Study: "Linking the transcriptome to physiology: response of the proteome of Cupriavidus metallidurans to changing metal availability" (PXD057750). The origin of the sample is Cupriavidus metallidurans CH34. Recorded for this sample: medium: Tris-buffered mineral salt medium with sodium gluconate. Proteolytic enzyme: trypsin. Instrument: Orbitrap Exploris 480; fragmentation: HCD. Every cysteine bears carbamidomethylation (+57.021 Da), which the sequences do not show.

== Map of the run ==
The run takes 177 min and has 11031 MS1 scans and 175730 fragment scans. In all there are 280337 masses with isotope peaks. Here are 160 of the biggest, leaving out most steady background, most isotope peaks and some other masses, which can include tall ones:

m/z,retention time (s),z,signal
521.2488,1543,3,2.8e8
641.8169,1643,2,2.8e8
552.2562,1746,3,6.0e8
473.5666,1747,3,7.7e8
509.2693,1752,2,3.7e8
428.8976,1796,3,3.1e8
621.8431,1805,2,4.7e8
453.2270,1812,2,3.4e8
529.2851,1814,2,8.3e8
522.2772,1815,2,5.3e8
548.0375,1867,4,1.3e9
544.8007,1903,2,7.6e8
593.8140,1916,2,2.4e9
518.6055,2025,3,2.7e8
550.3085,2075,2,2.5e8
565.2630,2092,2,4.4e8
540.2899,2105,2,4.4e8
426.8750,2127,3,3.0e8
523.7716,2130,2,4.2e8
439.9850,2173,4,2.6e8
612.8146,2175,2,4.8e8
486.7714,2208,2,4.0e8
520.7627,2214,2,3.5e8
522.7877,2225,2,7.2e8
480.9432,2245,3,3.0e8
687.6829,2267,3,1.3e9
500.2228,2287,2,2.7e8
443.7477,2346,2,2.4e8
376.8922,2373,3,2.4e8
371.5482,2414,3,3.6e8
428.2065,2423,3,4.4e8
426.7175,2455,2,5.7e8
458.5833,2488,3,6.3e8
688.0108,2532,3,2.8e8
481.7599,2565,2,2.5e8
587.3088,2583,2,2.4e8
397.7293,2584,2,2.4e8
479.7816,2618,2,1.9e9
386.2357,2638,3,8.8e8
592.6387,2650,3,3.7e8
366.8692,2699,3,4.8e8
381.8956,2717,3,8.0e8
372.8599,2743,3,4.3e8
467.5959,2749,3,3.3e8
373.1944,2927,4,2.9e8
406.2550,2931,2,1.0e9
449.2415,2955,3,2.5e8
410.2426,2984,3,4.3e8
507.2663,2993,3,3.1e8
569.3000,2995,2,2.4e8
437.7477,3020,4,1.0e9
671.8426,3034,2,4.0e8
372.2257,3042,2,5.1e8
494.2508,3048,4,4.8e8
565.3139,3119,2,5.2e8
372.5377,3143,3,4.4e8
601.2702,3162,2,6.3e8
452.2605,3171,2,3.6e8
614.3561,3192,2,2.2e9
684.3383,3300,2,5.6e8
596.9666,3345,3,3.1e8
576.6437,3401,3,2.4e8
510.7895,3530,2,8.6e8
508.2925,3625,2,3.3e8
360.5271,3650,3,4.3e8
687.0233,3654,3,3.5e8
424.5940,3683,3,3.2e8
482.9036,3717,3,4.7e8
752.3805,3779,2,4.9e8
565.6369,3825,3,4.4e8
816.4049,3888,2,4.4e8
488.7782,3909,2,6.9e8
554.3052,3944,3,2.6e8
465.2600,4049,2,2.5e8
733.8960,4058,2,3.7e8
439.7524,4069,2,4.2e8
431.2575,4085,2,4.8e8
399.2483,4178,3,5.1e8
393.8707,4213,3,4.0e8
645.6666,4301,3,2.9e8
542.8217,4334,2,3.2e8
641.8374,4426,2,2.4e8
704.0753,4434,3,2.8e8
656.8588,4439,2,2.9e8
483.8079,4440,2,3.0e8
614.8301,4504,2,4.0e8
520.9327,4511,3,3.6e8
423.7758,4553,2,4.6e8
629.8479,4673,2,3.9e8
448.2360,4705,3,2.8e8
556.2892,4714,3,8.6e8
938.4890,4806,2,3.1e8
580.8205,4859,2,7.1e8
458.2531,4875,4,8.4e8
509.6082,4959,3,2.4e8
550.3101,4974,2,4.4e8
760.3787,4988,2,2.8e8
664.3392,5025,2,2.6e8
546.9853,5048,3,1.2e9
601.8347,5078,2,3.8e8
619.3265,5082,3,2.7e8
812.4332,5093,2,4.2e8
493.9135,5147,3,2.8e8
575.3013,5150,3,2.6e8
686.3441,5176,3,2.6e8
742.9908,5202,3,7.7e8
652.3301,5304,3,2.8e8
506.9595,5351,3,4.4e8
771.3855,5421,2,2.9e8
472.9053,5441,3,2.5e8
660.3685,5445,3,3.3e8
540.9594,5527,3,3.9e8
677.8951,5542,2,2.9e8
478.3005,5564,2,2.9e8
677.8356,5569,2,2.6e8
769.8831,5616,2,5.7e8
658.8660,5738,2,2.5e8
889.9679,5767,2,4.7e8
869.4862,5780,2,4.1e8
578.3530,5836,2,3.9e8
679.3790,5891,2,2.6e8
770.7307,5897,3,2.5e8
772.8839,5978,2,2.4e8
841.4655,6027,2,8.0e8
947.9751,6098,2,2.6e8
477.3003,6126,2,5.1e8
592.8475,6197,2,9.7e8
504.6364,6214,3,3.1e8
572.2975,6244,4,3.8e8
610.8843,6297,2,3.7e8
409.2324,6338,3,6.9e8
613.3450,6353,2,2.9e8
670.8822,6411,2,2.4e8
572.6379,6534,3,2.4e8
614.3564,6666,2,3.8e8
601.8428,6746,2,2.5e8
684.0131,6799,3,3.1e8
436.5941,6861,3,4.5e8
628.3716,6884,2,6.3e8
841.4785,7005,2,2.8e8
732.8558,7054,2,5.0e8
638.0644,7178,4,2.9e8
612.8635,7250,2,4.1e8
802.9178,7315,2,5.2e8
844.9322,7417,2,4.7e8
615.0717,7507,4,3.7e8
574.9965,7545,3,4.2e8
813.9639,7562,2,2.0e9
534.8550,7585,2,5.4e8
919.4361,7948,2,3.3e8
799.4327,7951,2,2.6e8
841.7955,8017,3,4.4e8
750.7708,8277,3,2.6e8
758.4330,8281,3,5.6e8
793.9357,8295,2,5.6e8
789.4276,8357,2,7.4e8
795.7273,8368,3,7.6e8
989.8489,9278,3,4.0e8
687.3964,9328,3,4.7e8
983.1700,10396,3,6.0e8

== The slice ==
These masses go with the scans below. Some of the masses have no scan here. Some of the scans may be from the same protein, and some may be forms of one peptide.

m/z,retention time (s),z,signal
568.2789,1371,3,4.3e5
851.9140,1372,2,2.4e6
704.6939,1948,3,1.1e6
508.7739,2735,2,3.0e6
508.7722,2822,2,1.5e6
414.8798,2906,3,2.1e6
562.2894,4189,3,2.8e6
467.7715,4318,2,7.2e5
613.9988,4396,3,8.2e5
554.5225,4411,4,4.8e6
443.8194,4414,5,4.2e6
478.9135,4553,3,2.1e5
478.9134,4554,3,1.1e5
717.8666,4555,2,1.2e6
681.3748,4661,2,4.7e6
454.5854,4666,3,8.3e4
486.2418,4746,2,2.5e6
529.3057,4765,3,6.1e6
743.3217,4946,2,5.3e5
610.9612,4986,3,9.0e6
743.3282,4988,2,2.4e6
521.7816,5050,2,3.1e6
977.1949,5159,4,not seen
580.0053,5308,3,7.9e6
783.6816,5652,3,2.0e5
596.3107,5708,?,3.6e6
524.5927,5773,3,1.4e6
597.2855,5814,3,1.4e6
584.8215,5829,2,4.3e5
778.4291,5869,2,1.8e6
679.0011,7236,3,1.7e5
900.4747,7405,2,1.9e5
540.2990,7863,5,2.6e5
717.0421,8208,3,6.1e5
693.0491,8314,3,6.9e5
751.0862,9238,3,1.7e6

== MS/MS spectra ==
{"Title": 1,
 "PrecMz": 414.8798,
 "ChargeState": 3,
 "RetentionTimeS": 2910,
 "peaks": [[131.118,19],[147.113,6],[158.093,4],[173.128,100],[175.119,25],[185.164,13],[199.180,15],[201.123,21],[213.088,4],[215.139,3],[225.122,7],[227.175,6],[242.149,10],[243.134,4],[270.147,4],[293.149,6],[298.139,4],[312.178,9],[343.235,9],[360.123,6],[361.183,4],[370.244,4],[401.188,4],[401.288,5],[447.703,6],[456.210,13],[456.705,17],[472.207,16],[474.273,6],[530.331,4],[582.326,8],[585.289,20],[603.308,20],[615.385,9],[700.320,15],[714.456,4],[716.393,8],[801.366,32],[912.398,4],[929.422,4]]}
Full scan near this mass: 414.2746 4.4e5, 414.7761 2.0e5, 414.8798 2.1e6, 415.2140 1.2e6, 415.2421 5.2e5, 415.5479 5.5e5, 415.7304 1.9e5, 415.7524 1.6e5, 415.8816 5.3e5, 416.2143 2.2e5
What each peak is: 175.119 -> y1+ +R, 312.178 -> y2+ +H, 472.207 -> y3+ +C, 585.289 -> y4+ +L, 293.149 -> y4++, 700.320 -> y5+ +D, 801.366 -> y6+ +T, 401.188 -> y6++, 929.422 -> y7+ +Q, 201.123 -> b2+ +SL, 158.093 -> y1-NH3+, 912.398 -> y7-NH3+, 456.210 -> y7-H2O++, 456.705 -> y7-NH3++, 173.128 -> a2+, 199.180 -> int(LL-CO), 227.175 -> int(LL), 242.149 -> int(LQ)
Likeliest peptide: SLLQTDLCHR
ID confidence: 0.99
Source protein: 2-aminoethylphosphonate--pyruvate transaminase (phnW, Q1LMD7)

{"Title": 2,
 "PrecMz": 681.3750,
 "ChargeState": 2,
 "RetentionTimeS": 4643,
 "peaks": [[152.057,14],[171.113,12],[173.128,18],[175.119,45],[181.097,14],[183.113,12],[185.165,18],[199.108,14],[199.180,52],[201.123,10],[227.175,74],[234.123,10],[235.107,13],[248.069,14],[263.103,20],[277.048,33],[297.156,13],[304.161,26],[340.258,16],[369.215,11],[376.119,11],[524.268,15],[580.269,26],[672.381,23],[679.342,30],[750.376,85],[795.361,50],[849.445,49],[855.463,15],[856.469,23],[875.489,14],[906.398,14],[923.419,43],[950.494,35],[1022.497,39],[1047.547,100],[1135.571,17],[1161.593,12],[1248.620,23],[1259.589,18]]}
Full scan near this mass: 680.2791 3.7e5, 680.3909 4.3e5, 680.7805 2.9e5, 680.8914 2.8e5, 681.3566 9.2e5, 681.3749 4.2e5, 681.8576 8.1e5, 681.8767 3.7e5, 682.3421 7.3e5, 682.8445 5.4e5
What each peak is: 175.119 -> y1+ +R, 304.161 -> y2+ +E, 795.361 -> y7+, 923.419 -> y8+ +Q, 1022.497 -> y9+ +V, 1135.571 -> y10+ +I, 227.175 -> b2+ +LL, 340.258 -> b3+ +I, 906.398 -> y8-NH3+, 199.180 -> a2+
Likeliest peptide: LLIVQN[Deamidated]GVYGER
ID confidence: 0.85
Other possibilities: something else [0.15]
Source protein: 2-aminoethylphosphonate--pyruvate transaminase (phnW, Q1LMD7)

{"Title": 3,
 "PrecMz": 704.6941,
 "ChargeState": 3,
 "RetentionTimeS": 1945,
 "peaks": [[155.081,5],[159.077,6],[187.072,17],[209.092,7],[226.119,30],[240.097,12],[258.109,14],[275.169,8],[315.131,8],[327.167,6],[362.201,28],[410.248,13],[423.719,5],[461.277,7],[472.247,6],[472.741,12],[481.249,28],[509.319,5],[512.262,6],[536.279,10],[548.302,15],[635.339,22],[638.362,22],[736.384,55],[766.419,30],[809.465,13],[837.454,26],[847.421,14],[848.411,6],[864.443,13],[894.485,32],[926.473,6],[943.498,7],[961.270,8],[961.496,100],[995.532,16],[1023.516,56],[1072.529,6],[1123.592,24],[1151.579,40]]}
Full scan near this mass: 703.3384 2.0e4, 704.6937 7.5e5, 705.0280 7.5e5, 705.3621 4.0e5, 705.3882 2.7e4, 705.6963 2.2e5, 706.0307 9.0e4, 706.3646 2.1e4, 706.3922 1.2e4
What each peak is: 275.169 -> y3+ +GAK, 362.201 -> y4+ +S, 461.277 -> y5+ +V, 548.302 -> y6+ +S, 635.339 -> y7+ +S, 736.384 -> y8+ +T, 864.443 -> y9+ +Q, 961.496 -> y10+ +P, 481.249 -> y10++, 155.081 -> b2+ +GP, 410.248 -> b4+ +VR, 509.319 -> b5+ +V, 638.362 -> b6+ +E, 766.419 -> b7+ +Q, 837.454 -> b8+ +A, 894.485 -> b9+ +G, 1023.516 -> b10+ +E, 512.262 -> b10++, 1151.579 -> b11+ +Q, 847.421 -> y9-NH3+, 423.719 -> y9-H2O++, 943.498 -> y10-H2O+, 472.247 -> y10-H2O++, 472.741 -> y10-NH3++, 1072.529 -> y11-NH3+, 536.279 -> y11-H2O++, 809.465 -> a8+, 159.077 -> int(GE-CO), 187.072 -> int(GE), 226.119 -> int(QP), 240.097 -> int(EQ-H2O), 258.109 -> int(EQ), 315.131 -> int(GEQ), 327.167 -> int(PQT)
Likeliest peptide: GPVRVEQAGEQPQTSSVSGAK
ID confidence: 0.99
Source protein: Polysaccharide deacetylase (Rmet_2067, Q1LLN0)

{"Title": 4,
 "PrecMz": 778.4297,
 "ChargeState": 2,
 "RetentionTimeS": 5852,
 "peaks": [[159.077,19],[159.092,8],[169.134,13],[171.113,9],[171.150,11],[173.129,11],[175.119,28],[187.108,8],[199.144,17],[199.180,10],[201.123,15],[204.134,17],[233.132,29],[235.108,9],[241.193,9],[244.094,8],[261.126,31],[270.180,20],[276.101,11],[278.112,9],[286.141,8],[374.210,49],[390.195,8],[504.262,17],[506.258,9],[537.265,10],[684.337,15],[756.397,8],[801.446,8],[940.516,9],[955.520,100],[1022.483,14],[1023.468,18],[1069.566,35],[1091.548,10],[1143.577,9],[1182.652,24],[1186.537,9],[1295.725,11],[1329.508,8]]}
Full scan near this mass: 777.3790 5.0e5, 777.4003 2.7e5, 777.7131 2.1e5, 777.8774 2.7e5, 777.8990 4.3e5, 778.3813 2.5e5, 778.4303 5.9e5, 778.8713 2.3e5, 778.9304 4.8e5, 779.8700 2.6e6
What each peak is: 175.119 -> y1+ +R, 801.446 -> y7+, 955.520 -> y9+ +PG, 1069.566 -> y10+ +N, 1182.652 -> y11+ +L, 1295.725 -> y12+ +L, 261.126 -> b2+ +M[Oxidation]L, 374.210 -> b3+ +L, 233.132 -> a2+, 173.129 -> int(VT-CO), 201.123 -> int(VT)
Likeliest peptide: M[Oxidation]LLLNPGPVTLSER
ID confidence: 0.90
Source protein: 2-aminoethylphosphonate--pyruvate transaminase (phnW, Q1LMD7)

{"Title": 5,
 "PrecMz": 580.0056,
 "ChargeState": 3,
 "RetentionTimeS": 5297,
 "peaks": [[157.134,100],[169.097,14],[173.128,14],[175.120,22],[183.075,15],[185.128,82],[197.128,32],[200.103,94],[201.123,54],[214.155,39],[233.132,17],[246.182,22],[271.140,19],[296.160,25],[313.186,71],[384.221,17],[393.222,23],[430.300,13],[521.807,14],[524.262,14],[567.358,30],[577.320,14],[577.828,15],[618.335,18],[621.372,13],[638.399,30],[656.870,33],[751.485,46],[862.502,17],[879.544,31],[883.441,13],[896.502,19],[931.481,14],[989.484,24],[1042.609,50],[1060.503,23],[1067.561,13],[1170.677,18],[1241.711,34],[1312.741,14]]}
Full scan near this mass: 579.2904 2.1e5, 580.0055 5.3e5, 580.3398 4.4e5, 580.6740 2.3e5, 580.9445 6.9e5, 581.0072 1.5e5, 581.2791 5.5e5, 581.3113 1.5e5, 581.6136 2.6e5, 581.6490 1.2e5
What each peak is: 246.182 -> y2+ +VK, 430.300 -> y4+ +AL, 567.358 -> y5+ +H, 638.399 -> y6+ +A, 751.485 -> y7+ +I, 879.544 -> y8+ +Q, 1042.609 -> y9+ +Y, 521.807 -> y9++, 1170.677 -> y10+ +Q, 1241.711 -> y11+ +A, 1312.741 -> y12+ +A, 656.870 -> y12++, 185.128 -> b2+ +IA, 313.186 -> b3+ +Q, 621.372 -> y6-NH3+, 862.502 -> y8-NH3+, 577.320 -> y10-NH3++, 296.160 -> b3-NH3+, 157.134 -> a2+, 200.103 -> int(AQ), 271.140 -> int(AAQ), 393.222 -> int(IAHA)
Likeliest peptide: IAQIAAQYQIAHALVK
ID confidence: 0.99
Source protein: 2-aminoethylphosphonate--pyruvate transaminase (phnW, Q1LMD7)

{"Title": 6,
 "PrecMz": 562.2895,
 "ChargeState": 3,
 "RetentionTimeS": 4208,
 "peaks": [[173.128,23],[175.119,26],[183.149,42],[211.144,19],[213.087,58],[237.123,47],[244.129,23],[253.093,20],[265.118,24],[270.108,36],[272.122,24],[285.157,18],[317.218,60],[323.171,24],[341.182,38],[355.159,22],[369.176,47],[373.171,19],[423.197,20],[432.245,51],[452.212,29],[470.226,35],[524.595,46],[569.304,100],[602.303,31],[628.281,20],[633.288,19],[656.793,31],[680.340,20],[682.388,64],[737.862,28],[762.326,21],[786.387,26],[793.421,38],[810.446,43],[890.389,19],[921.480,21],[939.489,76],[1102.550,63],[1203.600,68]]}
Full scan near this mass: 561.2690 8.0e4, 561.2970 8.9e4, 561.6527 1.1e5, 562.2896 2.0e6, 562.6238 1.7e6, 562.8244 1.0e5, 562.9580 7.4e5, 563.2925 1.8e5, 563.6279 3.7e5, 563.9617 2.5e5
What each peak is: 317.218 -> y3+ +GLK, 432.245 -> y4+ +D, 569.304 -> y5+ +H, 285.157 -> y5++, 682.388 -> y6+ +L, 810.446 -> y7+ +Q, 939.489 -> y8+ +E, 1102.550 -> y9+ +Y, 1203.600 -> y10+ +T, 602.303 -> y10++, 737.862 -> y13++ +N[Deamidated]GV, 786.387 -> y14++ +P, 524.595 -> y14+++, 211.144 -> b2+ +LP, 793.421 -> y7-NH3+, 921.480 -> y8-H2O+, 183.149 -> a2+, 213.087 -> int(PN[Deamidated]), 237.123 -> int(TY-CO), 253.093 -> int(HD), 265.118 -> int(TY), 270.108 -> int(PN[Deamidated]G), 272.122 -> int(N[Deamidated]GV), 369.176 -> int(PN[Deamidated]GV), 373.171 -> int(N[Deamidated]GVT), 423.197 -> int(LHDG), 470.226 -> int(PN[Deamidated]GVT), 633.288 -> int(PN[Deamidated]GVTY)
Likeliest peptide: LPN[Deamidated]GVTYEQLHDGLK
ID confidence: 0.98
Source protein: 2-aminoethylphosphonate--pyruvate transaminase (phnW, Q1LMD7)

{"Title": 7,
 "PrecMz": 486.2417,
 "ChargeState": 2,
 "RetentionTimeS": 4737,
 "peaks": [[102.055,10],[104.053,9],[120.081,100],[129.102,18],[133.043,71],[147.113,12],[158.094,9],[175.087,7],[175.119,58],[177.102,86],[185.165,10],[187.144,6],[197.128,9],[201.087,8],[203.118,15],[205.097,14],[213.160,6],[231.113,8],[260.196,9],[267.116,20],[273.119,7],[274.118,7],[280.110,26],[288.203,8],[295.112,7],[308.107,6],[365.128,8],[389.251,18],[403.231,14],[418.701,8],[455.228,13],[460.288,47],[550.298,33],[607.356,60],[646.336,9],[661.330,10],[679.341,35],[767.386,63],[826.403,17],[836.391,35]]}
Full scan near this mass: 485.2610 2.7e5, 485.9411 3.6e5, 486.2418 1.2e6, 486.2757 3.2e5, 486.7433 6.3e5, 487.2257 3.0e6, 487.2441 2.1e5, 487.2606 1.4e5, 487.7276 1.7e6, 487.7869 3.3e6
What each peak is: 175.119 -> y1+ +R, 288.203 -> y2+ +L, 389.251 -> y3+ +T, 460.288 -> y4+ +A, 607.356 -> y5+ +F, 767.386 -> y6+ +C, 205.097 -> b2+ +GF, 365.128 -> b3+ +C, 158.094 -> y1-NH3+, 177.102 -> a2+, 280.110 -> int(FC-CO), 308.107 -> int(FC), 120.081 -> immonium F, 133.043 -> immonium C(cam)
Likeliest peptide: GFCFATLR
ID confidence: 0.99
Source protein: Polysaccharide deacetylase (Rmet_2067, Q1LLN0)

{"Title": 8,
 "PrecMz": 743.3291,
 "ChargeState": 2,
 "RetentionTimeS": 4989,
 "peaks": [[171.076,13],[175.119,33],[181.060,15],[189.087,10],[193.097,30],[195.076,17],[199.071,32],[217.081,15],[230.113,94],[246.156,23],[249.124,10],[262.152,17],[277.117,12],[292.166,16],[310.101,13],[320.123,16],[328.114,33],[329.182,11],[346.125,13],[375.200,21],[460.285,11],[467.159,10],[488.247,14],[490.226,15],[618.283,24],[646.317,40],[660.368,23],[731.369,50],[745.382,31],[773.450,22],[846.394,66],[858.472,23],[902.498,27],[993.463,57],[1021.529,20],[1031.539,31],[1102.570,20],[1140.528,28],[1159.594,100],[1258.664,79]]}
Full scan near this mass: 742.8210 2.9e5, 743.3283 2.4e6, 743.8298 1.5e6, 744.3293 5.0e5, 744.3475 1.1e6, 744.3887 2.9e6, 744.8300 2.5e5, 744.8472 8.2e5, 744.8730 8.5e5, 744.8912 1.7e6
What each peak is: 175.119 -> y1+ +R, 246.156 -> y2+ +A, 375.200 -> y3+ +E, 490.226 -> y4+ +D, 618.283 -> y5+ +Q, 731.369 -> y6+ +L, 846.394 -> y7+ +D, 993.463 -> y8+ +F, 1140.528 -> y9+ +F, 217.081 -> b2+ +ES, 346.125 -> b3+ +E, 199.071 -> b2-H2O+, 328.114 -> b3-H2O+, 189.087 -> a2+
Likeliest peptide: ESEFFDLQDEAR
ID confidence: 0.99
Source protein: 2-aminoethylphosphonate--pyruvate transaminase (phnW, Q1LMD7)

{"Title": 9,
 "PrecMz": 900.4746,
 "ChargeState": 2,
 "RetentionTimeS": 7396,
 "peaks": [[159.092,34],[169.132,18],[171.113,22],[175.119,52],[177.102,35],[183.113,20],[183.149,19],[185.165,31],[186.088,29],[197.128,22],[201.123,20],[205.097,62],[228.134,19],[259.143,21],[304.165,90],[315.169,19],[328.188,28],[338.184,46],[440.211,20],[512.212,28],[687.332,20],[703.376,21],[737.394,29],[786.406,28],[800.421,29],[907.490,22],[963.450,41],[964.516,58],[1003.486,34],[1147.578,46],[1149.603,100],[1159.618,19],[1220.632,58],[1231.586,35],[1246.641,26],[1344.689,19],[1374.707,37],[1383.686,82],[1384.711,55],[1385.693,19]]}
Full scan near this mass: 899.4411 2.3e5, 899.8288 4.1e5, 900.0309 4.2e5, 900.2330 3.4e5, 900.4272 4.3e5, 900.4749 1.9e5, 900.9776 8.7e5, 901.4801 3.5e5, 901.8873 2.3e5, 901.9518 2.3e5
What each peak is: 175.119 -> y1+ +R, 737.394 -> y6+, 907.490 -> y8+ +GL, 964.516 -> y9+ +G, 1149.603 -> y11+ +GQ, 1220.632 -> y12+ +A, 1383.686 -> y13+ +Y, 205.097 -> b2+ +GF, 304.165 -> b3+ +V, 177.102 -> a2+, 171.113 -> int(GL), 183.113 -> int(LS-H2O), 186.088 -> int(GQ), 201.123 -> int(LS), 228.134 -> int(GGL)
Likeliest peptide: GFVIYAGQGGLSSQLFR
ID confidence: 0.99
Source protein: 2-aminoethylphosphonate--pyruvate transaminase (phnW, Q1LMD7)

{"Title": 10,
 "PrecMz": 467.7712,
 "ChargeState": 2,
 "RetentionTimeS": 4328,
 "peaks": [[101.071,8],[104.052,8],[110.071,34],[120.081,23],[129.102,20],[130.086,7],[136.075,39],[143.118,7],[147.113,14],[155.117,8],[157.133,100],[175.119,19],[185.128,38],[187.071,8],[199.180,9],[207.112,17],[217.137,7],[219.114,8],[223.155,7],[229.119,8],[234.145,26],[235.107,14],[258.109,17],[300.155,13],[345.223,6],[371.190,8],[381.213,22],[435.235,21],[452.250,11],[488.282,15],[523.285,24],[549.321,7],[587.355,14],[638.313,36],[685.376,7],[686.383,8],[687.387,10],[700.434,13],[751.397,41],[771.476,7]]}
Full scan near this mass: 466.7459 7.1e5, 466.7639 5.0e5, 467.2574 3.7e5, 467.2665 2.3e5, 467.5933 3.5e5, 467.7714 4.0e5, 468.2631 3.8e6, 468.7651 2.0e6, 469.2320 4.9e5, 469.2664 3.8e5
What each peak is: 175.119 -> y1+ +R, 488.282 -> y4+ +EAL, 587.355 -> y5+ +V, 700.434 -> y6+ +L, 771.476 -> y7+ +A, 235.107 -> b2+ +YA, 207.112 -> a2+, 136.075 -> immonium Y
Likeliest peptide: YALVEALR
ID confidence: 0.90
Source protein: 2-aminoethylphosphonate--pyruvate transaminase (phnW, Q1LMD7)

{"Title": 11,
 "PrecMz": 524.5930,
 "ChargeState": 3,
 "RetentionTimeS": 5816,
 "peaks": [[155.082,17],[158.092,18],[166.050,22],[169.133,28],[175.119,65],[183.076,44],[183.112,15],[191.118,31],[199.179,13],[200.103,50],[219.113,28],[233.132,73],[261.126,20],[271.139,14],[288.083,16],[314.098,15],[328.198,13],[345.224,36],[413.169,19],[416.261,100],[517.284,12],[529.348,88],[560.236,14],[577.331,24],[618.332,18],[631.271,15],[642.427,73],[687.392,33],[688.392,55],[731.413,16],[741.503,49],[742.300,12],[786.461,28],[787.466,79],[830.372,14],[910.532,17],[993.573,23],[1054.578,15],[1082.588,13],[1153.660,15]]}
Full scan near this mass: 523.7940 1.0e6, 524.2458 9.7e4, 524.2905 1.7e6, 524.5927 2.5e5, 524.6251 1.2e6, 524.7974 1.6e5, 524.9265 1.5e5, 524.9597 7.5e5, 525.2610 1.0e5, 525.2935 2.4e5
What each peak is: 175.119 -> y1+ +R, 618.332 -> y5+, 731.413 -> y6+ +L, 288.083 -> b3+ +DGD, 158.092 -> y1-NH3+
Likeliest peptide: DGDITMAHLGIWSR
ID confidence: 0.90
Source protein: Polysaccharide deacetylase (Rmet_2067, Q1LLN0)

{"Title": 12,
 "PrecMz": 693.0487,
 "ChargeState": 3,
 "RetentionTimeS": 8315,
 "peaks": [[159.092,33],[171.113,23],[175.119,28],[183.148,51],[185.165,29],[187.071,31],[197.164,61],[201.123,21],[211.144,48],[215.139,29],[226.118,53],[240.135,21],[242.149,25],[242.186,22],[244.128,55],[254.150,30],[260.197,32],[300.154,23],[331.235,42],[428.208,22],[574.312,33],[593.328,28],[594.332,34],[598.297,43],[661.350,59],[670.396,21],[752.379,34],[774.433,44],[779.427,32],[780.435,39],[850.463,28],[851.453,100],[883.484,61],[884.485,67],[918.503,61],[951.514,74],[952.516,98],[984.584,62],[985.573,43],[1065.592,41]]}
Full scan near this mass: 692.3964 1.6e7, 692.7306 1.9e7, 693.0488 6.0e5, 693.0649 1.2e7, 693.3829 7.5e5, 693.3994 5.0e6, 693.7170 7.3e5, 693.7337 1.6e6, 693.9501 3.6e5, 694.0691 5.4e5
What each peak is: 574.312 -> y5+, 661.350 -> y6+ +S, 774.433 -> y7+ +I, 984.584 -> y9+ +PL, 244.128 -> b2+ +KD, 598.297 -> b5+ +PWA, 752.379 -> b7+ +PG, 851.453 -> b8+ +V, 226.118 -> b2-H2O+, 254.150 -> int(PGV), 300.154 -> int(GLE), 159.092 -> immonium W
Likeliest peptide: KDPWAPGVLEPLISGLEQK
ID confidence: 0.90
Source protein: Polysaccharide deacetylase (Rmet_2067, Q1LLN0)
Probable co-eluting peptide: KIAGLGEVDKITASVFDALK (3+), giving 242.186 -> b2+, 260.197 -> y2+, 331.235 -> y3+, 593.328 -> y5+, 779.427 -> y7+, 850.463 -> y8+, 883.484 -> b9+, 951.514 -> y9+

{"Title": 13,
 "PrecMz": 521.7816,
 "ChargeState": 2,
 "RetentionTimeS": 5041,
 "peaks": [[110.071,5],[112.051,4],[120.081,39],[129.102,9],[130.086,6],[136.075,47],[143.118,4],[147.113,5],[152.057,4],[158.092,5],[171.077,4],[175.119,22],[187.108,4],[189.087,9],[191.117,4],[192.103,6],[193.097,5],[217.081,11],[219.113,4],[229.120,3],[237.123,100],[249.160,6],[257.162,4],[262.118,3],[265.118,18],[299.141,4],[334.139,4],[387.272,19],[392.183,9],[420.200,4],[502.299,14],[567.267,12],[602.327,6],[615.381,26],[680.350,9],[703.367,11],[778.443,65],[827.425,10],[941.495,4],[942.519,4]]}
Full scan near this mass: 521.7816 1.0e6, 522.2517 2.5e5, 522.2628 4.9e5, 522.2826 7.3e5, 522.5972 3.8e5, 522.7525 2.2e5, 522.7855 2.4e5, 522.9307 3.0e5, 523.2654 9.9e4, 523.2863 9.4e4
What each peak is: 175.119 -> y1+ +R, 387.272 -> y3+ +LV, 502.299 -> y4+ +D, 615.381 -> y5+ +L, 778.443 -> y6+ +Y, 265.118 -> b2+ +TY, 158.092 -> y1-NH3+, 257.162 -> y2-NH3+, 237.123 -> a2+, 229.120 -> int(LD), 392.183 -> int(YLD), 136.075 -> immonium Y
Likeliest peptide: TYYLDLVR
ID confidence: 0.99
Source protein: 2-aminoethylphosphonate--pyruvate transaminase (phnW, Q1LMD7)
Probable co-eluting peptide: SEFLFMNR (2+), giving 217.081 -> b2+, 420.200 -> y3+, 567.267 -> y4+, 680.350 -> y5+, 827.425 -> y6+

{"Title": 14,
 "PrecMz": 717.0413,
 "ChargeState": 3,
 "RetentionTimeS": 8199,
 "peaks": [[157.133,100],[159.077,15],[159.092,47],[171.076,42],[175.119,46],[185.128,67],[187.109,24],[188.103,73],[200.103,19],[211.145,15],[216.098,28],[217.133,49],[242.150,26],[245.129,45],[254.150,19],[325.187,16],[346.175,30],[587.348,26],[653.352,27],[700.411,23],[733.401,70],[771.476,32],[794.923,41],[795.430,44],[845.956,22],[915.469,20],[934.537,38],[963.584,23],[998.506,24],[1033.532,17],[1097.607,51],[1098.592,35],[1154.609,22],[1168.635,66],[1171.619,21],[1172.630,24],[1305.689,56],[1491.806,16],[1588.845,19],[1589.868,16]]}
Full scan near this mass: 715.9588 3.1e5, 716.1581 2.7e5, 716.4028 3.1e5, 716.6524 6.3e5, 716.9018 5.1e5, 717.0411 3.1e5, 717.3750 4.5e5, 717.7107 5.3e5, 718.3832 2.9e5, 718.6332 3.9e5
Against scan 10, the neutral mass is about 1214.57 Da heavier. Recurring here: scan 10's y1+, y5+ and y7+.
What each peak is: 175.119 -> y1+ +R, 587.348 -> y5+, 771.476 -> y7+ +AL, 934.537 -> y8+ +Y, 1097.607 -> y9+ +Y, 1168.635 -> y10+ +A, 1305.689 -> y11+ +H, 653.352 -> y11++, 1491.806 -> y13+ +SV, 1588.845 -> y14+ +P, 794.923 -> y14++, 216.098 -> b2+ +NT, 188.103 -> a2+, 346.175 -> int(TPF), 795.430 -> y14++ 13C
Likeliest peptide: NTPFTPSVHAYYALVEALR
ID confidence: 0.99
Source protein: 2-aminoethylphosphonate--pyruvate transaminase (phnW, Q1LMD7)

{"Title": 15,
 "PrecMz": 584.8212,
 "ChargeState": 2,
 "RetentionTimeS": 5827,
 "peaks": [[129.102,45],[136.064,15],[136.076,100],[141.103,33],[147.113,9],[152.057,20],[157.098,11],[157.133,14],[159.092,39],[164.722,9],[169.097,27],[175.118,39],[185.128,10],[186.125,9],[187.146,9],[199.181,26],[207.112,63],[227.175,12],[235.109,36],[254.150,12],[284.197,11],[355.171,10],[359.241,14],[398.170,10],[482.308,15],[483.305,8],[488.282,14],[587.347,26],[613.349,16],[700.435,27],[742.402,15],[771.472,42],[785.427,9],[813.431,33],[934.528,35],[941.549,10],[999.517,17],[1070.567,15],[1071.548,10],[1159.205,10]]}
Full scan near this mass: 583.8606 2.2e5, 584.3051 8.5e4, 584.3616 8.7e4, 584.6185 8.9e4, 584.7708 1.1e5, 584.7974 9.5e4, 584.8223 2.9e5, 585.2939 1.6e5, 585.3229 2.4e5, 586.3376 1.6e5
Against scan 10, this peptide measures about 234.10 Da heavier. The peaks in common include that scan's y1+, y4+, y5+, y6+ and y7+.
What each peak is: 175.118 -> y1+ +R, 359.241 -> y3+ +AL, 488.282 -> y4+ +E, 587.347 -> y5+ +V, 700.435 -> y6+ +L, 771.472 -> y7+ +A, 934.528 -> y8+ +Y, 235.109 -> b2+ +AY, 398.170 -> b3+ +Y, 207.112 -> a2+, 157.133 -> int(AL-CO), 185.128 -> int(AL), 284.197 -> int(ALV), 136.076 -> immonium Y
Likeliest peptide: AYYALVEALR
ID confidence: 0.99
Source protein: 2-aminoethylphosphonate--pyruvate transaminase (phnW, Q1LMD7)

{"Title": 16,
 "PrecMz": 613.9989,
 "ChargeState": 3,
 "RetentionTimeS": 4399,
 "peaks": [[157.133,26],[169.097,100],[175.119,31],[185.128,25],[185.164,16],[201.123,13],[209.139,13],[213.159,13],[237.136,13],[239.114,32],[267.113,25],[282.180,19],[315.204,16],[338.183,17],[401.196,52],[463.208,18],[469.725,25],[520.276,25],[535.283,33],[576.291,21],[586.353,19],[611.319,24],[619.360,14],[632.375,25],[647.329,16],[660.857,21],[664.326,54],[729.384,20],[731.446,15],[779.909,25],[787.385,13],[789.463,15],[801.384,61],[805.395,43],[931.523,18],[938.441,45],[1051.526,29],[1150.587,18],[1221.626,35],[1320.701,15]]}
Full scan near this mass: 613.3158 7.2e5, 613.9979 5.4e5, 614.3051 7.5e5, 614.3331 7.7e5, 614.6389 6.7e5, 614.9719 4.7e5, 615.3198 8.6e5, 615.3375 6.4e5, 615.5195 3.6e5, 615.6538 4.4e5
What each peak is: 175.119 -> y1+ +R, 535.283 -> y5+, 664.326 -> y6+ +E, 801.384 -> y7+ +H, 401.196 -> y7++, 938.441 -> y8+ +H, 469.725 -> y8++, 1051.526 -> y9+ +I, 1150.587 -> y10+ +V, 1221.626 -> y11+ +A, 611.319 -> y11++, 1320.701 -> y12+ +V, 660.857 -> y12++, 729.384 -> y13++ +H, 779.909 -> y14++ +T, 520.276 -> y14+++, 169.097 -> b2+ +PA, 282.180 -> b3+ +I, 619.360 -> b6+ +THV, 789.463 -> b8+ +AV, 157.133 -> int(AI-CO), 185.128 -> int(AI), 185.164 -> int(VI-CO), 209.139 -> int(HV-CO), 213.159 -> int(VI), 237.136 -> int(HV), 239.114 -> int(TH), 338.183 -> int(THV)
Likeliest peptide: PAITHVAVIHHETTTGR
ID confidence: 0.99
Source protein: 2-aminoethylphosphonate--pyruvate transaminase (phnW, Q1LMD7)

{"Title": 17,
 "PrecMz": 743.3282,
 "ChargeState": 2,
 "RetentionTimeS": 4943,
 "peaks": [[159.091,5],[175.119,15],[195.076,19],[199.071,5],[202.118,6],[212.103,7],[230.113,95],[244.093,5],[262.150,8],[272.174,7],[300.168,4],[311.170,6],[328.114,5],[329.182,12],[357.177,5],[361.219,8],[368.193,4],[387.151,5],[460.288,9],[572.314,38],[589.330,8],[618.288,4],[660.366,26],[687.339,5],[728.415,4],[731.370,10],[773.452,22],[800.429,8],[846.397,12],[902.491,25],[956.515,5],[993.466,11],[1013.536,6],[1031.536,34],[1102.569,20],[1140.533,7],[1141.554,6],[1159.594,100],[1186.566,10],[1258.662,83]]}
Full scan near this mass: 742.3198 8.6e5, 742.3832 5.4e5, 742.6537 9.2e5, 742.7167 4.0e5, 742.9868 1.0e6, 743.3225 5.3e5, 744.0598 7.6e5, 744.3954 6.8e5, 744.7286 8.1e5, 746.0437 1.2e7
The same precursor as scan 8. The peaks in common include scan 8's y1+, y5+, y6+, y7+, y8+ and y9+.
What each peak is: 175.119 -> y1+ +R, 618.288 -> y5+, 731.370 -> y6+ +L, 846.397 -> y7+ +D, 993.466 -> y8+ +F, 1140.533 -> y9+ +F, 199.071 -> b2-H2O+, 328.114 -> b3-H2O+
Likeliest peptide: ESEFFDLQDEAR
ID confidence: 0.90
Source protein: 2-aminoethylphosphonate--pyruvate transaminase (phnW, Q1LMD7)
Probable co-eluting peptide: LWDDGVIDPAQTR (2+), giving 572.314 -> y5+, 687.339 -> y6+, 800.429 -> y7+, 956.515 -> y9+, 1186.566 -> y11+

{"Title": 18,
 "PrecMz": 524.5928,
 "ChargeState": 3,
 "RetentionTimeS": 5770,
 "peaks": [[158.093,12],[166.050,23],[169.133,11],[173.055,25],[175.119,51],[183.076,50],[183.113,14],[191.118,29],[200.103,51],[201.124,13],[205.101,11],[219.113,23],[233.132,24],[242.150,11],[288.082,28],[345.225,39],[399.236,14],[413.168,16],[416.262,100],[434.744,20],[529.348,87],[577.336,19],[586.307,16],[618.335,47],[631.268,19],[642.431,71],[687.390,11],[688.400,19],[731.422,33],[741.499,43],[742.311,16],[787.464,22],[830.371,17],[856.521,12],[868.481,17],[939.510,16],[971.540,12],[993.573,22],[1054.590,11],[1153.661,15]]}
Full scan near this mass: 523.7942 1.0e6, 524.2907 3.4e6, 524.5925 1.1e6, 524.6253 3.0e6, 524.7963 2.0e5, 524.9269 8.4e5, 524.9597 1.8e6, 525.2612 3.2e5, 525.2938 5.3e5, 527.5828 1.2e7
The same precursor as scan 11. The peaks in common include that scan's b3+, y1+, y5+ and y6+.
What each peak is: 175.119 -> y1+ +R, 618.335 -> y5+, 731.422 -> y6+ +L, 868.481 -> y7+ +H, 434.744 -> y7++, 939.510 -> y8+ +A, 586.307 -> y10++ +TM, 173.055 -> b2+ +DG, 288.082 -> b3+ +D, 158.093 -> y1-NH3+
Likeliest peptide: DGDITMAHLGIWSR
ID confidence: 0.99
Source protein: Polysaccharide deacetylase (Rmet_2067, Q1LLN0)

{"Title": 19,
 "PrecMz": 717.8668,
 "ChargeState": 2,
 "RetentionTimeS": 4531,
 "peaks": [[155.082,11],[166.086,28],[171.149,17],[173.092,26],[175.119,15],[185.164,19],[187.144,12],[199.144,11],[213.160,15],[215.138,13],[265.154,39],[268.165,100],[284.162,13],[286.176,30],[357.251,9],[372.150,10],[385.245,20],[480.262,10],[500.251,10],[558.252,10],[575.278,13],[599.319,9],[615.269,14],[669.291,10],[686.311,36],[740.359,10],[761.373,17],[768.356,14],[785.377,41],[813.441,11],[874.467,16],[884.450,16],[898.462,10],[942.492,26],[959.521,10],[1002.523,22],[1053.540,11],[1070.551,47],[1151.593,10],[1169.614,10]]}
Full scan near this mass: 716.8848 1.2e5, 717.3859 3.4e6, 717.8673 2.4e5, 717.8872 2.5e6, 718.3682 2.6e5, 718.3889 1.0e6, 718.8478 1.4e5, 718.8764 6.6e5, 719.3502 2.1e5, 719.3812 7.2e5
What each peak is: 175.119 -> y1+ +R, 761.373 -> y7+, 874.467 -> y8+ +I, 1002.523 -> y10+ +GA, 500.251 -> y4-H2O+, 284.162 -> b3-H2O+
Likeliest peptide: ISTMGAITAADIDR
ID confidence: 0.90
Source protein: 2-aminoethylphosphonate--pyruvate transaminase (phnW, Q1LMD7)

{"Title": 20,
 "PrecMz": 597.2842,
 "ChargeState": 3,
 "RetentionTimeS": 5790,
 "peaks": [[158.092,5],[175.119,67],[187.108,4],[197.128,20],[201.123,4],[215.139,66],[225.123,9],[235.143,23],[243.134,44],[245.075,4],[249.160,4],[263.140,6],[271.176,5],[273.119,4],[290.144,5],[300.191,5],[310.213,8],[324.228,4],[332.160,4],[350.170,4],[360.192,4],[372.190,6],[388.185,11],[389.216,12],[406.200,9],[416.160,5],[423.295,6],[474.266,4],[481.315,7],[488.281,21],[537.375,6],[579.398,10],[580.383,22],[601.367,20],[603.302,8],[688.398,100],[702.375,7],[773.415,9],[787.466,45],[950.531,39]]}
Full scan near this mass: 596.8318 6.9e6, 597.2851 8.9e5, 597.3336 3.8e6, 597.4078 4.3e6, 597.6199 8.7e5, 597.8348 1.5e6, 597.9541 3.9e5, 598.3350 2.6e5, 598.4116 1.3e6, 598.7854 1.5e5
What each peak is: nothing assigned
Likeliest peptide: no peptide assigned
Some peaks fit a peptide that may have been co-isolated: ELYVSLVVDR (2+), giving 175.119 -> y1+, 243.134 -> b2+, 290.144 -> y2+, 389.216 -> y3+, 406.200 -> b3+, 488.281 -> y4+, 601.367 -> y5+, 688.398 -> y6+, 787.466 -> y7+, 950.531 -> y8+

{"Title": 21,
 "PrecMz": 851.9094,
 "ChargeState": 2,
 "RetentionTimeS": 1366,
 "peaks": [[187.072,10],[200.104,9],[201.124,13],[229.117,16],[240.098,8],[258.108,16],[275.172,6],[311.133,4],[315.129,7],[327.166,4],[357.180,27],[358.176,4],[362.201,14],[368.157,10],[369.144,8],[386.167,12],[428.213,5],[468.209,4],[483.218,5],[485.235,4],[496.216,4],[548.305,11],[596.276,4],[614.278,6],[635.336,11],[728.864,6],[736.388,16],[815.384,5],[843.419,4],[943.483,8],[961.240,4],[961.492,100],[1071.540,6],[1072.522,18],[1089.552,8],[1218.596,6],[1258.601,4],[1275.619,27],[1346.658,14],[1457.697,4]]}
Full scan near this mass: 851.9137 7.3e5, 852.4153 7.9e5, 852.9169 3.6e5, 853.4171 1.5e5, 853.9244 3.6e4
Compared with scan 3, the neutral mass is about 409.26 Da lighter. The peaks in common include scan 3's y3+, y4+, y6+, y7+, y8+ and y10+. Shifted by that mass: that scan's b9+ to 485.235 (b5+ here).
What each peak is: 275.172 -> y3+ +GAK, 362.201 -> y4+ +S, 548.305 -> y6+ +SV, 635.336 -> y7+ +S, 736.388 -> y8+ +T, 961.492 -> y10+ +PQ, 1089.552 -> y11+ +Q, 1218.596 -> y12+ +E, 1275.619 -> y13+ +G, 1346.658 -> y14+ +A, 229.117 -> b2+ +VE, 357.180 -> b3+ +Q, 428.213 -> b4+ +A, 485.235 -> b5+ +G, 614.278 -> b6+ +E, 943.483 -> y10-H2O+, 1071.540 -> y11-H2O+, 1072.522 -> y11-NH3+, 1258.601 -> y13-NH3+, 1457.697 -> y15-NH3+, 728.864 -> y15-H2O++, 468.209 -> b5-NH3+, 201.124 -> a2+, 187.072 -> int(GE), 200.104 -> int(QA), 240.098 -> int(EQ-H2O), 258.108 -> int(EQ), 315.129 -> int(GEQ), 327.166 -> int(PQT), 386.167 -> int(EQAG), 483.218 -> int(EQPQ)
Likeliest peptide: VEQAGEQPQTSSVSGAK
ID confidence: 0.90
Source protein: Polysaccharide deacetylase (Rmet_2067, Q1LLN0)

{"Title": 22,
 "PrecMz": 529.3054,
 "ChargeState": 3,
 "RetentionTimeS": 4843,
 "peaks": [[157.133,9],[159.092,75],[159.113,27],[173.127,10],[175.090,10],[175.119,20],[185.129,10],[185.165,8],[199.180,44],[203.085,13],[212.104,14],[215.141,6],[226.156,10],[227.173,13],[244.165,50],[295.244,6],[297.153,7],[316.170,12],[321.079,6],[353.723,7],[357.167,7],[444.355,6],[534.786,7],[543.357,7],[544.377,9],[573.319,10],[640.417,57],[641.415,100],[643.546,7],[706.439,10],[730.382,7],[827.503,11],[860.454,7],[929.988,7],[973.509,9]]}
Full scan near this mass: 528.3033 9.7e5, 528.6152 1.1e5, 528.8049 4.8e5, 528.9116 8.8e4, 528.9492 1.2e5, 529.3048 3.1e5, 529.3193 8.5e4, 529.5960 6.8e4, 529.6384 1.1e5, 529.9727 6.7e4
What each peak is: nothing assigned
Likeliest peptide: unassigned

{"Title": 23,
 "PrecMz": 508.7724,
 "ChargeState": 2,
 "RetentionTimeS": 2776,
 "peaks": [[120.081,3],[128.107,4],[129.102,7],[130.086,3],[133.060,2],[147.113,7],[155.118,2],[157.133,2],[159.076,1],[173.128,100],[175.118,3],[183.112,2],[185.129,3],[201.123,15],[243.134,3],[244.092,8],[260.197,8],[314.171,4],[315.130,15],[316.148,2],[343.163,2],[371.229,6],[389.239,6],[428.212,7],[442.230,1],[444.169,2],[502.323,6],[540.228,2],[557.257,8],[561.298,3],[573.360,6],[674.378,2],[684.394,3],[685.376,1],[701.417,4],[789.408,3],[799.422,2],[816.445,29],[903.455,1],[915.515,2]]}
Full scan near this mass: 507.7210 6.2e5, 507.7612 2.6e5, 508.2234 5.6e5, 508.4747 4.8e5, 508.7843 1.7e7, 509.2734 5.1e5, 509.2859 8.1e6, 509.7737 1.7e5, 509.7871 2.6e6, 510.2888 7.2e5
What each peak is: 175.118 -> y1+ +R, 561.298 -> y5+, 674.378 -> y6+ +L, 789.408 -> y7+ +D, 903.455 -> y8+ +N, 343.163 -> b3+ +LND
Likeliest peptide: LNDLSAIDR
ID confidence: 0.90
Source protein: 2-aminoethylphosphonate--pyruvate transaminase (phnW, Q1LMD7)
Probable co-eluting peptide: TVDQALEIK (2+), giving 147.113 -> y1+, 201.123 -> b2+, 260.197 -> y2+, 316.148 -> b3+, 389.239 -> y3+, 502.323 -> y4+, 573.360 -> y5+, 701.417 -> y6+, 816.445 -> y7+, 915.515 -> y8+

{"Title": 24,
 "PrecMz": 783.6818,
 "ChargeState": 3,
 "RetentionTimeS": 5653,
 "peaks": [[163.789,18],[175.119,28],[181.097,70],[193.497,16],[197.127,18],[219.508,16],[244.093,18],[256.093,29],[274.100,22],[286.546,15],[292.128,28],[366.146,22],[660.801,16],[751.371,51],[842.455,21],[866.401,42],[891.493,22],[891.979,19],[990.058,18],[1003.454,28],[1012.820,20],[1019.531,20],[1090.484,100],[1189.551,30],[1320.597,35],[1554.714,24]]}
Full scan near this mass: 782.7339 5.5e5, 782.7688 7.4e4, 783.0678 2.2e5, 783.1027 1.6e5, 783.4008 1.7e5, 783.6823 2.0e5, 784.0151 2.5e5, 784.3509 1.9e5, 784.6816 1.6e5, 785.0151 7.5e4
What each peak is: 175.119 -> y1+ +R, 751.371 -> y6+, 866.401 -> y7+ +D, 1003.454 -> y8+ +H, 1090.484 -> y9+ +S, 1189.551 -> y10+ +V, 1320.597 -> y11+ +M, 660.801 -> y11++, 1554.714 -> y13+ +SF, 292.128 -> b2+ +YQ, 244.093 -> int(QD), 256.093 -> int(DTG-H2O), 274.100 -> int(DTG), 366.146 -> int(MSF)
Likeliest peptide: YQDTGVMSFMVSHDGQVYER
ID confidence: 0.90
Source protein: DUF2950 domain-containing protein (Rmet_5355, Q1LCB2)

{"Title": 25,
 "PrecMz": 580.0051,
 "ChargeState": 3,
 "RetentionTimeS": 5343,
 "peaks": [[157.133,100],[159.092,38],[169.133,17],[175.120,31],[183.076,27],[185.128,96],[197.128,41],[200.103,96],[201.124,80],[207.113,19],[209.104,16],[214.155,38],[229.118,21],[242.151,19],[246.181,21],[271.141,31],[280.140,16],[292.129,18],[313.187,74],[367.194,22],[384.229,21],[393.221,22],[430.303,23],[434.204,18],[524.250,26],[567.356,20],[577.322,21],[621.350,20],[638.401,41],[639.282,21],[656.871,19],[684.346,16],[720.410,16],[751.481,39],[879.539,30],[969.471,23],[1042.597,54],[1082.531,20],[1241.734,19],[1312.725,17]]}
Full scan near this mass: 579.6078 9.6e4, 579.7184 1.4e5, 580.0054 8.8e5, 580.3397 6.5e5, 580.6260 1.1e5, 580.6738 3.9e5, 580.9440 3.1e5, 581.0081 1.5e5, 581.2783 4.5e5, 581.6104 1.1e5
Same precursor as scan 5. Recurring here: that scan's y4+, y5+, y6+, y7+, y8+, y9+, y12+ and y12++.
What each peak is: 246.181 -> y2+ +VK, 430.303 -> y4+ +AL, 567.356 -> y5+ +H, 638.401 -> y6+ +A, 751.481 -> y7+ +I, 879.539 -> y8+ +Q, 1042.597 -> y9+ +Y, 621.350 -> y11++ +AQ, 1312.725 -> y12+ +A, 656.871 -> y12++, 185.128 -> b2+ +IA, 313.187 -> b3+ +Q, 577.322 -> y10-NH3++, 157.133 -> a2+, 200.103 -> int(AQ), 209.104 -> int(AH), 214.155 -> int(QI-CO), 242.151 -> int(QI), 271.141 -> int(AAQ), 280.140 -> int(AHA), 292.129 -> int(QY), 393.221 -> int(IAHA), 434.204 -> int(AAQY)
Likeliest peptide: IAQIAAQYQIAHALVK
ID confidence: 0.99
Source protein: 2-aminoethylphosphonate--pyruvate transaminase (phnW, Q1LMD7)

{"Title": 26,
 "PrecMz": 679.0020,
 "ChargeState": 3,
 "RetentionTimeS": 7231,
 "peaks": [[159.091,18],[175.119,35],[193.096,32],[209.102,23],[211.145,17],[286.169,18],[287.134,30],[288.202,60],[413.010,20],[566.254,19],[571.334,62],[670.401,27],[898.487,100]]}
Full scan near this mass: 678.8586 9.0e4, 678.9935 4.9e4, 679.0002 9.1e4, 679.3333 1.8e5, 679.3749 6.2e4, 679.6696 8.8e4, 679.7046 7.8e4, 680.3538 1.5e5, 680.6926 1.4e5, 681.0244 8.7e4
What each peak is: 175.119 -> y1+ +R, 571.334 -> y4+ +PLW, 286.169 -> y4++, 670.401 -> y5+ +V, 898.487 -> y7+ +PM, 287.134 -> b3+ +SAQ, 211.145 -> int(PL), 159.091 -> immonium W
Likeliest peptide: SAQAFQSMTGQPMVPLWR
ID confidence: 0.90
Source protein: Polysaccharide deacetylase (Rmet_2067, Q1LLN0)

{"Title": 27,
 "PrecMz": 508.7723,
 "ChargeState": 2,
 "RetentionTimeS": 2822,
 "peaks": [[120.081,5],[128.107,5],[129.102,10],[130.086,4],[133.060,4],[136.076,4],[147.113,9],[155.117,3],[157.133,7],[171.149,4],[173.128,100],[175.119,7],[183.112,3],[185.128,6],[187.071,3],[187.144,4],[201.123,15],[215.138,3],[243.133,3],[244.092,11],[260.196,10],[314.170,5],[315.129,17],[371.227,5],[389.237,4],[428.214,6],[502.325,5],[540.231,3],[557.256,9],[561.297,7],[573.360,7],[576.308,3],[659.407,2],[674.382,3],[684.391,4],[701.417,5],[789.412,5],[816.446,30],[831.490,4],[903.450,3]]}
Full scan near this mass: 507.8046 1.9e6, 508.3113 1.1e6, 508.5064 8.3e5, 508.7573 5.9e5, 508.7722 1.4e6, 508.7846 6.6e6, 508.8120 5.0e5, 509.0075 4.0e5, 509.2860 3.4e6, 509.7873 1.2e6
The same precursor as scan 23. The peaks in common include scan 23's y1+, y5+, y6+, y7+ and y8+.
What each peak is: 175.119 -> y1+ +R, 561.297 -> y5+, 674.382 -> y6+ +L, 789.412 -> y7+ +D, 903.450 -> y8+ +N
Likeliest peptide: LNDLSAIDR
ID confidence: 0.90
Source protein: 2-aminoethylphosphonate--pyruvate transaminase (phnW, Q1LMD7)
Probable co-eluting peptide: TVDQALEIK (2+), giving 147.113 -> y1+, 201.123 -> b2+, 260.196 -> y2+, 389.237 -> y3+, 502.325 -> y4+, 573.360 -> y5+, 701.417 -> y6+, 816.446 -> y7+

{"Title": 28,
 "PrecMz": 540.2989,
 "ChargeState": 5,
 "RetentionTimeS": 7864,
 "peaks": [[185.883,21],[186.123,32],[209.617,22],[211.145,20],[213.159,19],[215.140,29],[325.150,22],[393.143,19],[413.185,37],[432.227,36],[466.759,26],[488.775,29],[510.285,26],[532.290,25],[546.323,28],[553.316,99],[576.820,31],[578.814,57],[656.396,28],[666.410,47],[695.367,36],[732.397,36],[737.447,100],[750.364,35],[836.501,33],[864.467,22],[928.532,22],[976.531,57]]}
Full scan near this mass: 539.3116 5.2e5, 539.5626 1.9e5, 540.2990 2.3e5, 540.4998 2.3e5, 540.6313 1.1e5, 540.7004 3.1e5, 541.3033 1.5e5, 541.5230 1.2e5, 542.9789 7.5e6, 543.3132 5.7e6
What each peak is: 553.316 -> y5+, 666.410 -> y6+ +I, 737.447 -> y7+ +A, 836.501 -> y8+ +V, 750.364 -> b6+, 432.227 -> b7++ +L, 976.531 -> b8+ +L, 488.775 -> b8++, 578.814 -> b10-H2O++, 211.145 -> int(LP), 213.159 -> int(VL)
Likeliest peptide: TFQHVHLLPTMTVLENVAIGAHLR
ID confidence: 0.90
Source protein: ABC-type transporter, ATPase and permease components (Rmet_3511, Q1LHJ3)

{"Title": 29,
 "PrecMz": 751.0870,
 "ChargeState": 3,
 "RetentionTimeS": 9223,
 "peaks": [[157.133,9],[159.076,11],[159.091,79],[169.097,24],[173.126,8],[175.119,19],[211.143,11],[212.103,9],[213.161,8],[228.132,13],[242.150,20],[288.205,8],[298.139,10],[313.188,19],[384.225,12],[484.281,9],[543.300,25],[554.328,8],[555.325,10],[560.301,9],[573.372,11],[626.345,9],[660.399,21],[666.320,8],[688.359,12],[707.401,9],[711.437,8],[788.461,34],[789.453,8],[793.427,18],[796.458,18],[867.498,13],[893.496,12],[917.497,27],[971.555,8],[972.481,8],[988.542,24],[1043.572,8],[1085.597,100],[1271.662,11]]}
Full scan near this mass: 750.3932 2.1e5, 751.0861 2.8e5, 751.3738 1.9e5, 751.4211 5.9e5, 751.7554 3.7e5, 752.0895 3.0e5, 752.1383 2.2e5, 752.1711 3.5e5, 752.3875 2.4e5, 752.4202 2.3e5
What each peak is: 175.119 -> y1+ +R, 288.205 -> y2+ +L, 573.372 -> y5+ +SVV, 660.399 -> y6+ +S, 788.461 -> y7+ +Q, 917.497 -> y8+ +E, 988.542 -> y9+ +A, 1085.597 -> y10+ +P, 543.300 -> y10++, 1271.662 -> y11+ +W, 242.150 -> b3+ +AGL, 313.188 -> b4+ +A, 384.225 -> b5+ +A, 554.328 -> b7+ +LG, 796.458 -> b9+ +IE, 867.498 -> b10+ +A, 169.097 -> int(PA), 213.161 -> int(VL), 298.139 -> int(PAE), 159.091 -> immonium W
Likeliest peptide: AGLAALGIEALWPAEQSSVVLR
ID confidence: 0.99
Source protein: 2-aminoethylphosphonate--pyruvate transaminase (phnW, Q1LMD7)

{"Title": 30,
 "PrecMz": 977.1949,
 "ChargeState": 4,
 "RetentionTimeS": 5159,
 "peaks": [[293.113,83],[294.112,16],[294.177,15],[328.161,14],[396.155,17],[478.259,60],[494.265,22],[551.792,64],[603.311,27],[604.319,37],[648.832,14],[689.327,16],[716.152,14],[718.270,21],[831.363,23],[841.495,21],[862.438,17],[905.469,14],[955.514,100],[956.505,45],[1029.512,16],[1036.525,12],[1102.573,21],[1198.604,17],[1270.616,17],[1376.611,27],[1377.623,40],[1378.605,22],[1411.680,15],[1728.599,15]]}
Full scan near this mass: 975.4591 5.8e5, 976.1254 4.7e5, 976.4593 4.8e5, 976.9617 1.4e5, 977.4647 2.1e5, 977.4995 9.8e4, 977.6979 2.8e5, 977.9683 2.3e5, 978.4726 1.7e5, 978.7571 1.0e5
What each peak is: nothing assigned
Likeliest peptide: none found

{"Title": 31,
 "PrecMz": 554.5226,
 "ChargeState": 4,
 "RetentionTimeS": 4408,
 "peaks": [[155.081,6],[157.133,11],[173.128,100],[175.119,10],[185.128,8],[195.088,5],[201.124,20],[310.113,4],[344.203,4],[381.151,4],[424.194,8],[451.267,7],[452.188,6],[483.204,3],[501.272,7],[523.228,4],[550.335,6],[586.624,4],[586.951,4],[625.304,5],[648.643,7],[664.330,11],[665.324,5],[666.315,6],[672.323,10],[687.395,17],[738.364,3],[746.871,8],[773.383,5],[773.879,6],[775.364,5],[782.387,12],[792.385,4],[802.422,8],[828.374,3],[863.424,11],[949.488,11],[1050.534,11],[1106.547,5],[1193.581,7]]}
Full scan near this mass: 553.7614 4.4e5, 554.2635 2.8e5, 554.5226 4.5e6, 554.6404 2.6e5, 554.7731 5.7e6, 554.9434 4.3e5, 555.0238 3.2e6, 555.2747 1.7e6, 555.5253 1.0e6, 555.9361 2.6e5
What each peak is: 175.119 -> y1+ +R, 451.267 -> y3+ +YL, 550.335 -> y4+ +V, 687.395 -> y5+ +H, 344.203 -> y5++, 802.422 -> y6+ +D, 949.488 -> y7+ +F, 1050.534 -> y8+ +T, 746.871 -> y12++, 782.387 -> y13++ +A, 586.624 -> y15+++ +GH, 648.643 -> y17+++ +AD, 672.323 -> y18+++ +A, 201.124 -> b2+ +SL, 664.330 -> y11-H2O++, 738.364 -> y12-NH3++, 773.383 -> y13-H2O++, 773.879 -> y13-NH3++, 173.128 -> a2+, 157.133 -> int(LA-CO), 185.128 -> int(LA), 195.088 -> int(GH), 310.113 -> int(DGH), 381.151 -> int(ADGH)
Likeliest peptide: SLAADGHAFGTHTFDHVYLR
ID confidence: 0.99
Source protein: Polysaccharide deacetylase (Rmet_2067, Q1LLN0)

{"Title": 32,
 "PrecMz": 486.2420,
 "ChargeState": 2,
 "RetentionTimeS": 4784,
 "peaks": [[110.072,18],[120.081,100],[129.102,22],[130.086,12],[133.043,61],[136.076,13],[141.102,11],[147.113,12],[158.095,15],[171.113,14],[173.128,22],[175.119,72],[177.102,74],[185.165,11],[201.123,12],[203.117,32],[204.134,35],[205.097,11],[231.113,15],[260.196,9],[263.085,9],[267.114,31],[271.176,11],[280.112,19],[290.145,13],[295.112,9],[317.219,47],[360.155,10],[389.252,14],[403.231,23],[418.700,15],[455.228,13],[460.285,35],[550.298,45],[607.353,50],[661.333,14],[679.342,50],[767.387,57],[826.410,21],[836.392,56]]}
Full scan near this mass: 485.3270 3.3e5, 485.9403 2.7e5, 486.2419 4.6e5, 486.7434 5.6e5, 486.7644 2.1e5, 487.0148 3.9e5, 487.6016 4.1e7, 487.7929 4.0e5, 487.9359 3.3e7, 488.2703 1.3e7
The same precursor as scan 7. Shared peaks include scan 7's b2+, y1+, y3+, y4+, y5+ and y6+.
What each peak is: 175.119 -> y1+ +R, 389.252 -> y3+ +TL, 460.285 -> y4+ +A, 607.353 -> y5+ +F, 767.387 -> y6+ +C, 205.097 -> b2+ +GF, 158.095 -> y1-NH3+, 271.176 -> y2-NH3+, 177.102 -> a2+, 120.081 -> immonium F, 133.043 -> immonium C(cam)
Likeliest peptide: GFCFATLR
ID confidence: 0.99
Source protein: Polysaccharide deacetylase (Rmet_2067, Q1LLN0)
Probable co-eluting peptide: M[Oxidation]FEFLDR (2+), giving 290.145 -> y2+, 295.112 -> b2+, 403.231 -> y3+, 550.298 -> y4+, 679.342 -> y5+, 826.410 -> y6+

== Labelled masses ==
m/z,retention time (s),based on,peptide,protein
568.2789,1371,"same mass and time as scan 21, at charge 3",VEQAGEQPQTSSVSGAK,Polysaccharide deacetylase (Q1LLN0)
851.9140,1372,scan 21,VEQAGEQPQTSSVSGAK,Polysaccharide deacetylase (Q1LLN0)
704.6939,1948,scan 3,GPVRVEQAGEQPQTSSVSGAK,Polysaccharide deacetylase (Q1LLN0)
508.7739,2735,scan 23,LNDLSAIDR,phnW
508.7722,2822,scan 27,LNDLSAIDR,phnW
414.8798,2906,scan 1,SLLQTDLCHR,phnW
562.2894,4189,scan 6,LPN[Deamidated]GVTYEQLHDGLK,phnW
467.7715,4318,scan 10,YALVEALR,phnW
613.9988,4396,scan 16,PAITHVAVIHHETTTGR,phnW
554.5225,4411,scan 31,SLAADGHAFGTHTFDHVYLR,Polysaccharide deacetylase (Q1LLN0)
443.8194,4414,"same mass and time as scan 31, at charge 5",SLAADGHAFGTHTFDHVYLR,Polysaccharide deacetylase (Q1LLN0)
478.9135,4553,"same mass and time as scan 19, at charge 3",ISTMGAITAADIDR,phnW
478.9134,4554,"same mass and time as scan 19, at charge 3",ISTMGAITAADIDR,phnW
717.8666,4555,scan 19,ISTMGAITAADIDR,phnW
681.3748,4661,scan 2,LLIVQN[Deamidated]GVYGER,phnW
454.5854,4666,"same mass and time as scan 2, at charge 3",LLIVQN[Deamidated]GVYGER,phnW
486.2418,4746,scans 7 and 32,GFCFATLR,Polysaccharide deacetylase (Q1LLN0)
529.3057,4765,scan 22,unknown,-
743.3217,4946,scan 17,ESEFFDLQDEAR,phnW
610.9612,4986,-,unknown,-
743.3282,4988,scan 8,ESEFFDLQDEAR,phnW
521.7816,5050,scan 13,TYYLDLVR,phnW
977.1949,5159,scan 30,unknown,-
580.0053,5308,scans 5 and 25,IAQIAAQYQIAHALVK,phnW
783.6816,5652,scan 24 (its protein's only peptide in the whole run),YQDTGVMSFMVSHDGQVYER,DUF2950 domain-containing protein (Q1LCB2) (rests on one peptide)
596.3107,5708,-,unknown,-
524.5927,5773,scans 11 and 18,DGDITMAHLGIWSR,Polysaccharide deacetylase (Q1LLN0)
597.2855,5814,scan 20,unknown,-
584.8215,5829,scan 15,AYYALVEALR,phnW
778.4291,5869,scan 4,M[Oxidation]LLLNPGPVTLSER,phnW
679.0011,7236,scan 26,SAQAFQSMTGQPMVPLWR,Polysaccharide deacetylase (Q1LLN0)
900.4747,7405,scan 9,GFVIYAGQGGLSSQLFR,phnW
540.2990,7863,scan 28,TFQHVHLLPTMTVLENVAIGAHLR,"ABC-type transporter, ATPase and permease components (Q1LHJ3)"
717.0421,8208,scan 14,NTPFTPSVHAYYALVEALR,phnW
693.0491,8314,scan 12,KDPWAPGVLEPLISGLEQK,Polysaccharide deacetylase (Q1LLN0)
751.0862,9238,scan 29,AGLAALGIEALWPAEQSSVVLR,phnW

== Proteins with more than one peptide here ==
- Scans 1, 2, 4, 5, 6, 8, 9, 10, 13, 14, 15, 16, 17, 19, 23, 25, 27 and 29: 15 peptides of 2-aminoethylphosphonate--pyruvate transaminase (phnW, Q1LMD7). These scans cover residues 1-14, 18-39, 80-107, 127-152, 214-221, 230-248, 272-293, 297-311 and 314-344 of its 355 residues.
- Scans 3, 7, 11, 12, 18, 21, 26, 31 and 32: 7 peptides of Polysaccharide deacetylase (Rmet_2067, Q1LLN0). These scans cover residues 89-108, 146-163, 217-257 and 270-290 of its 291 residues.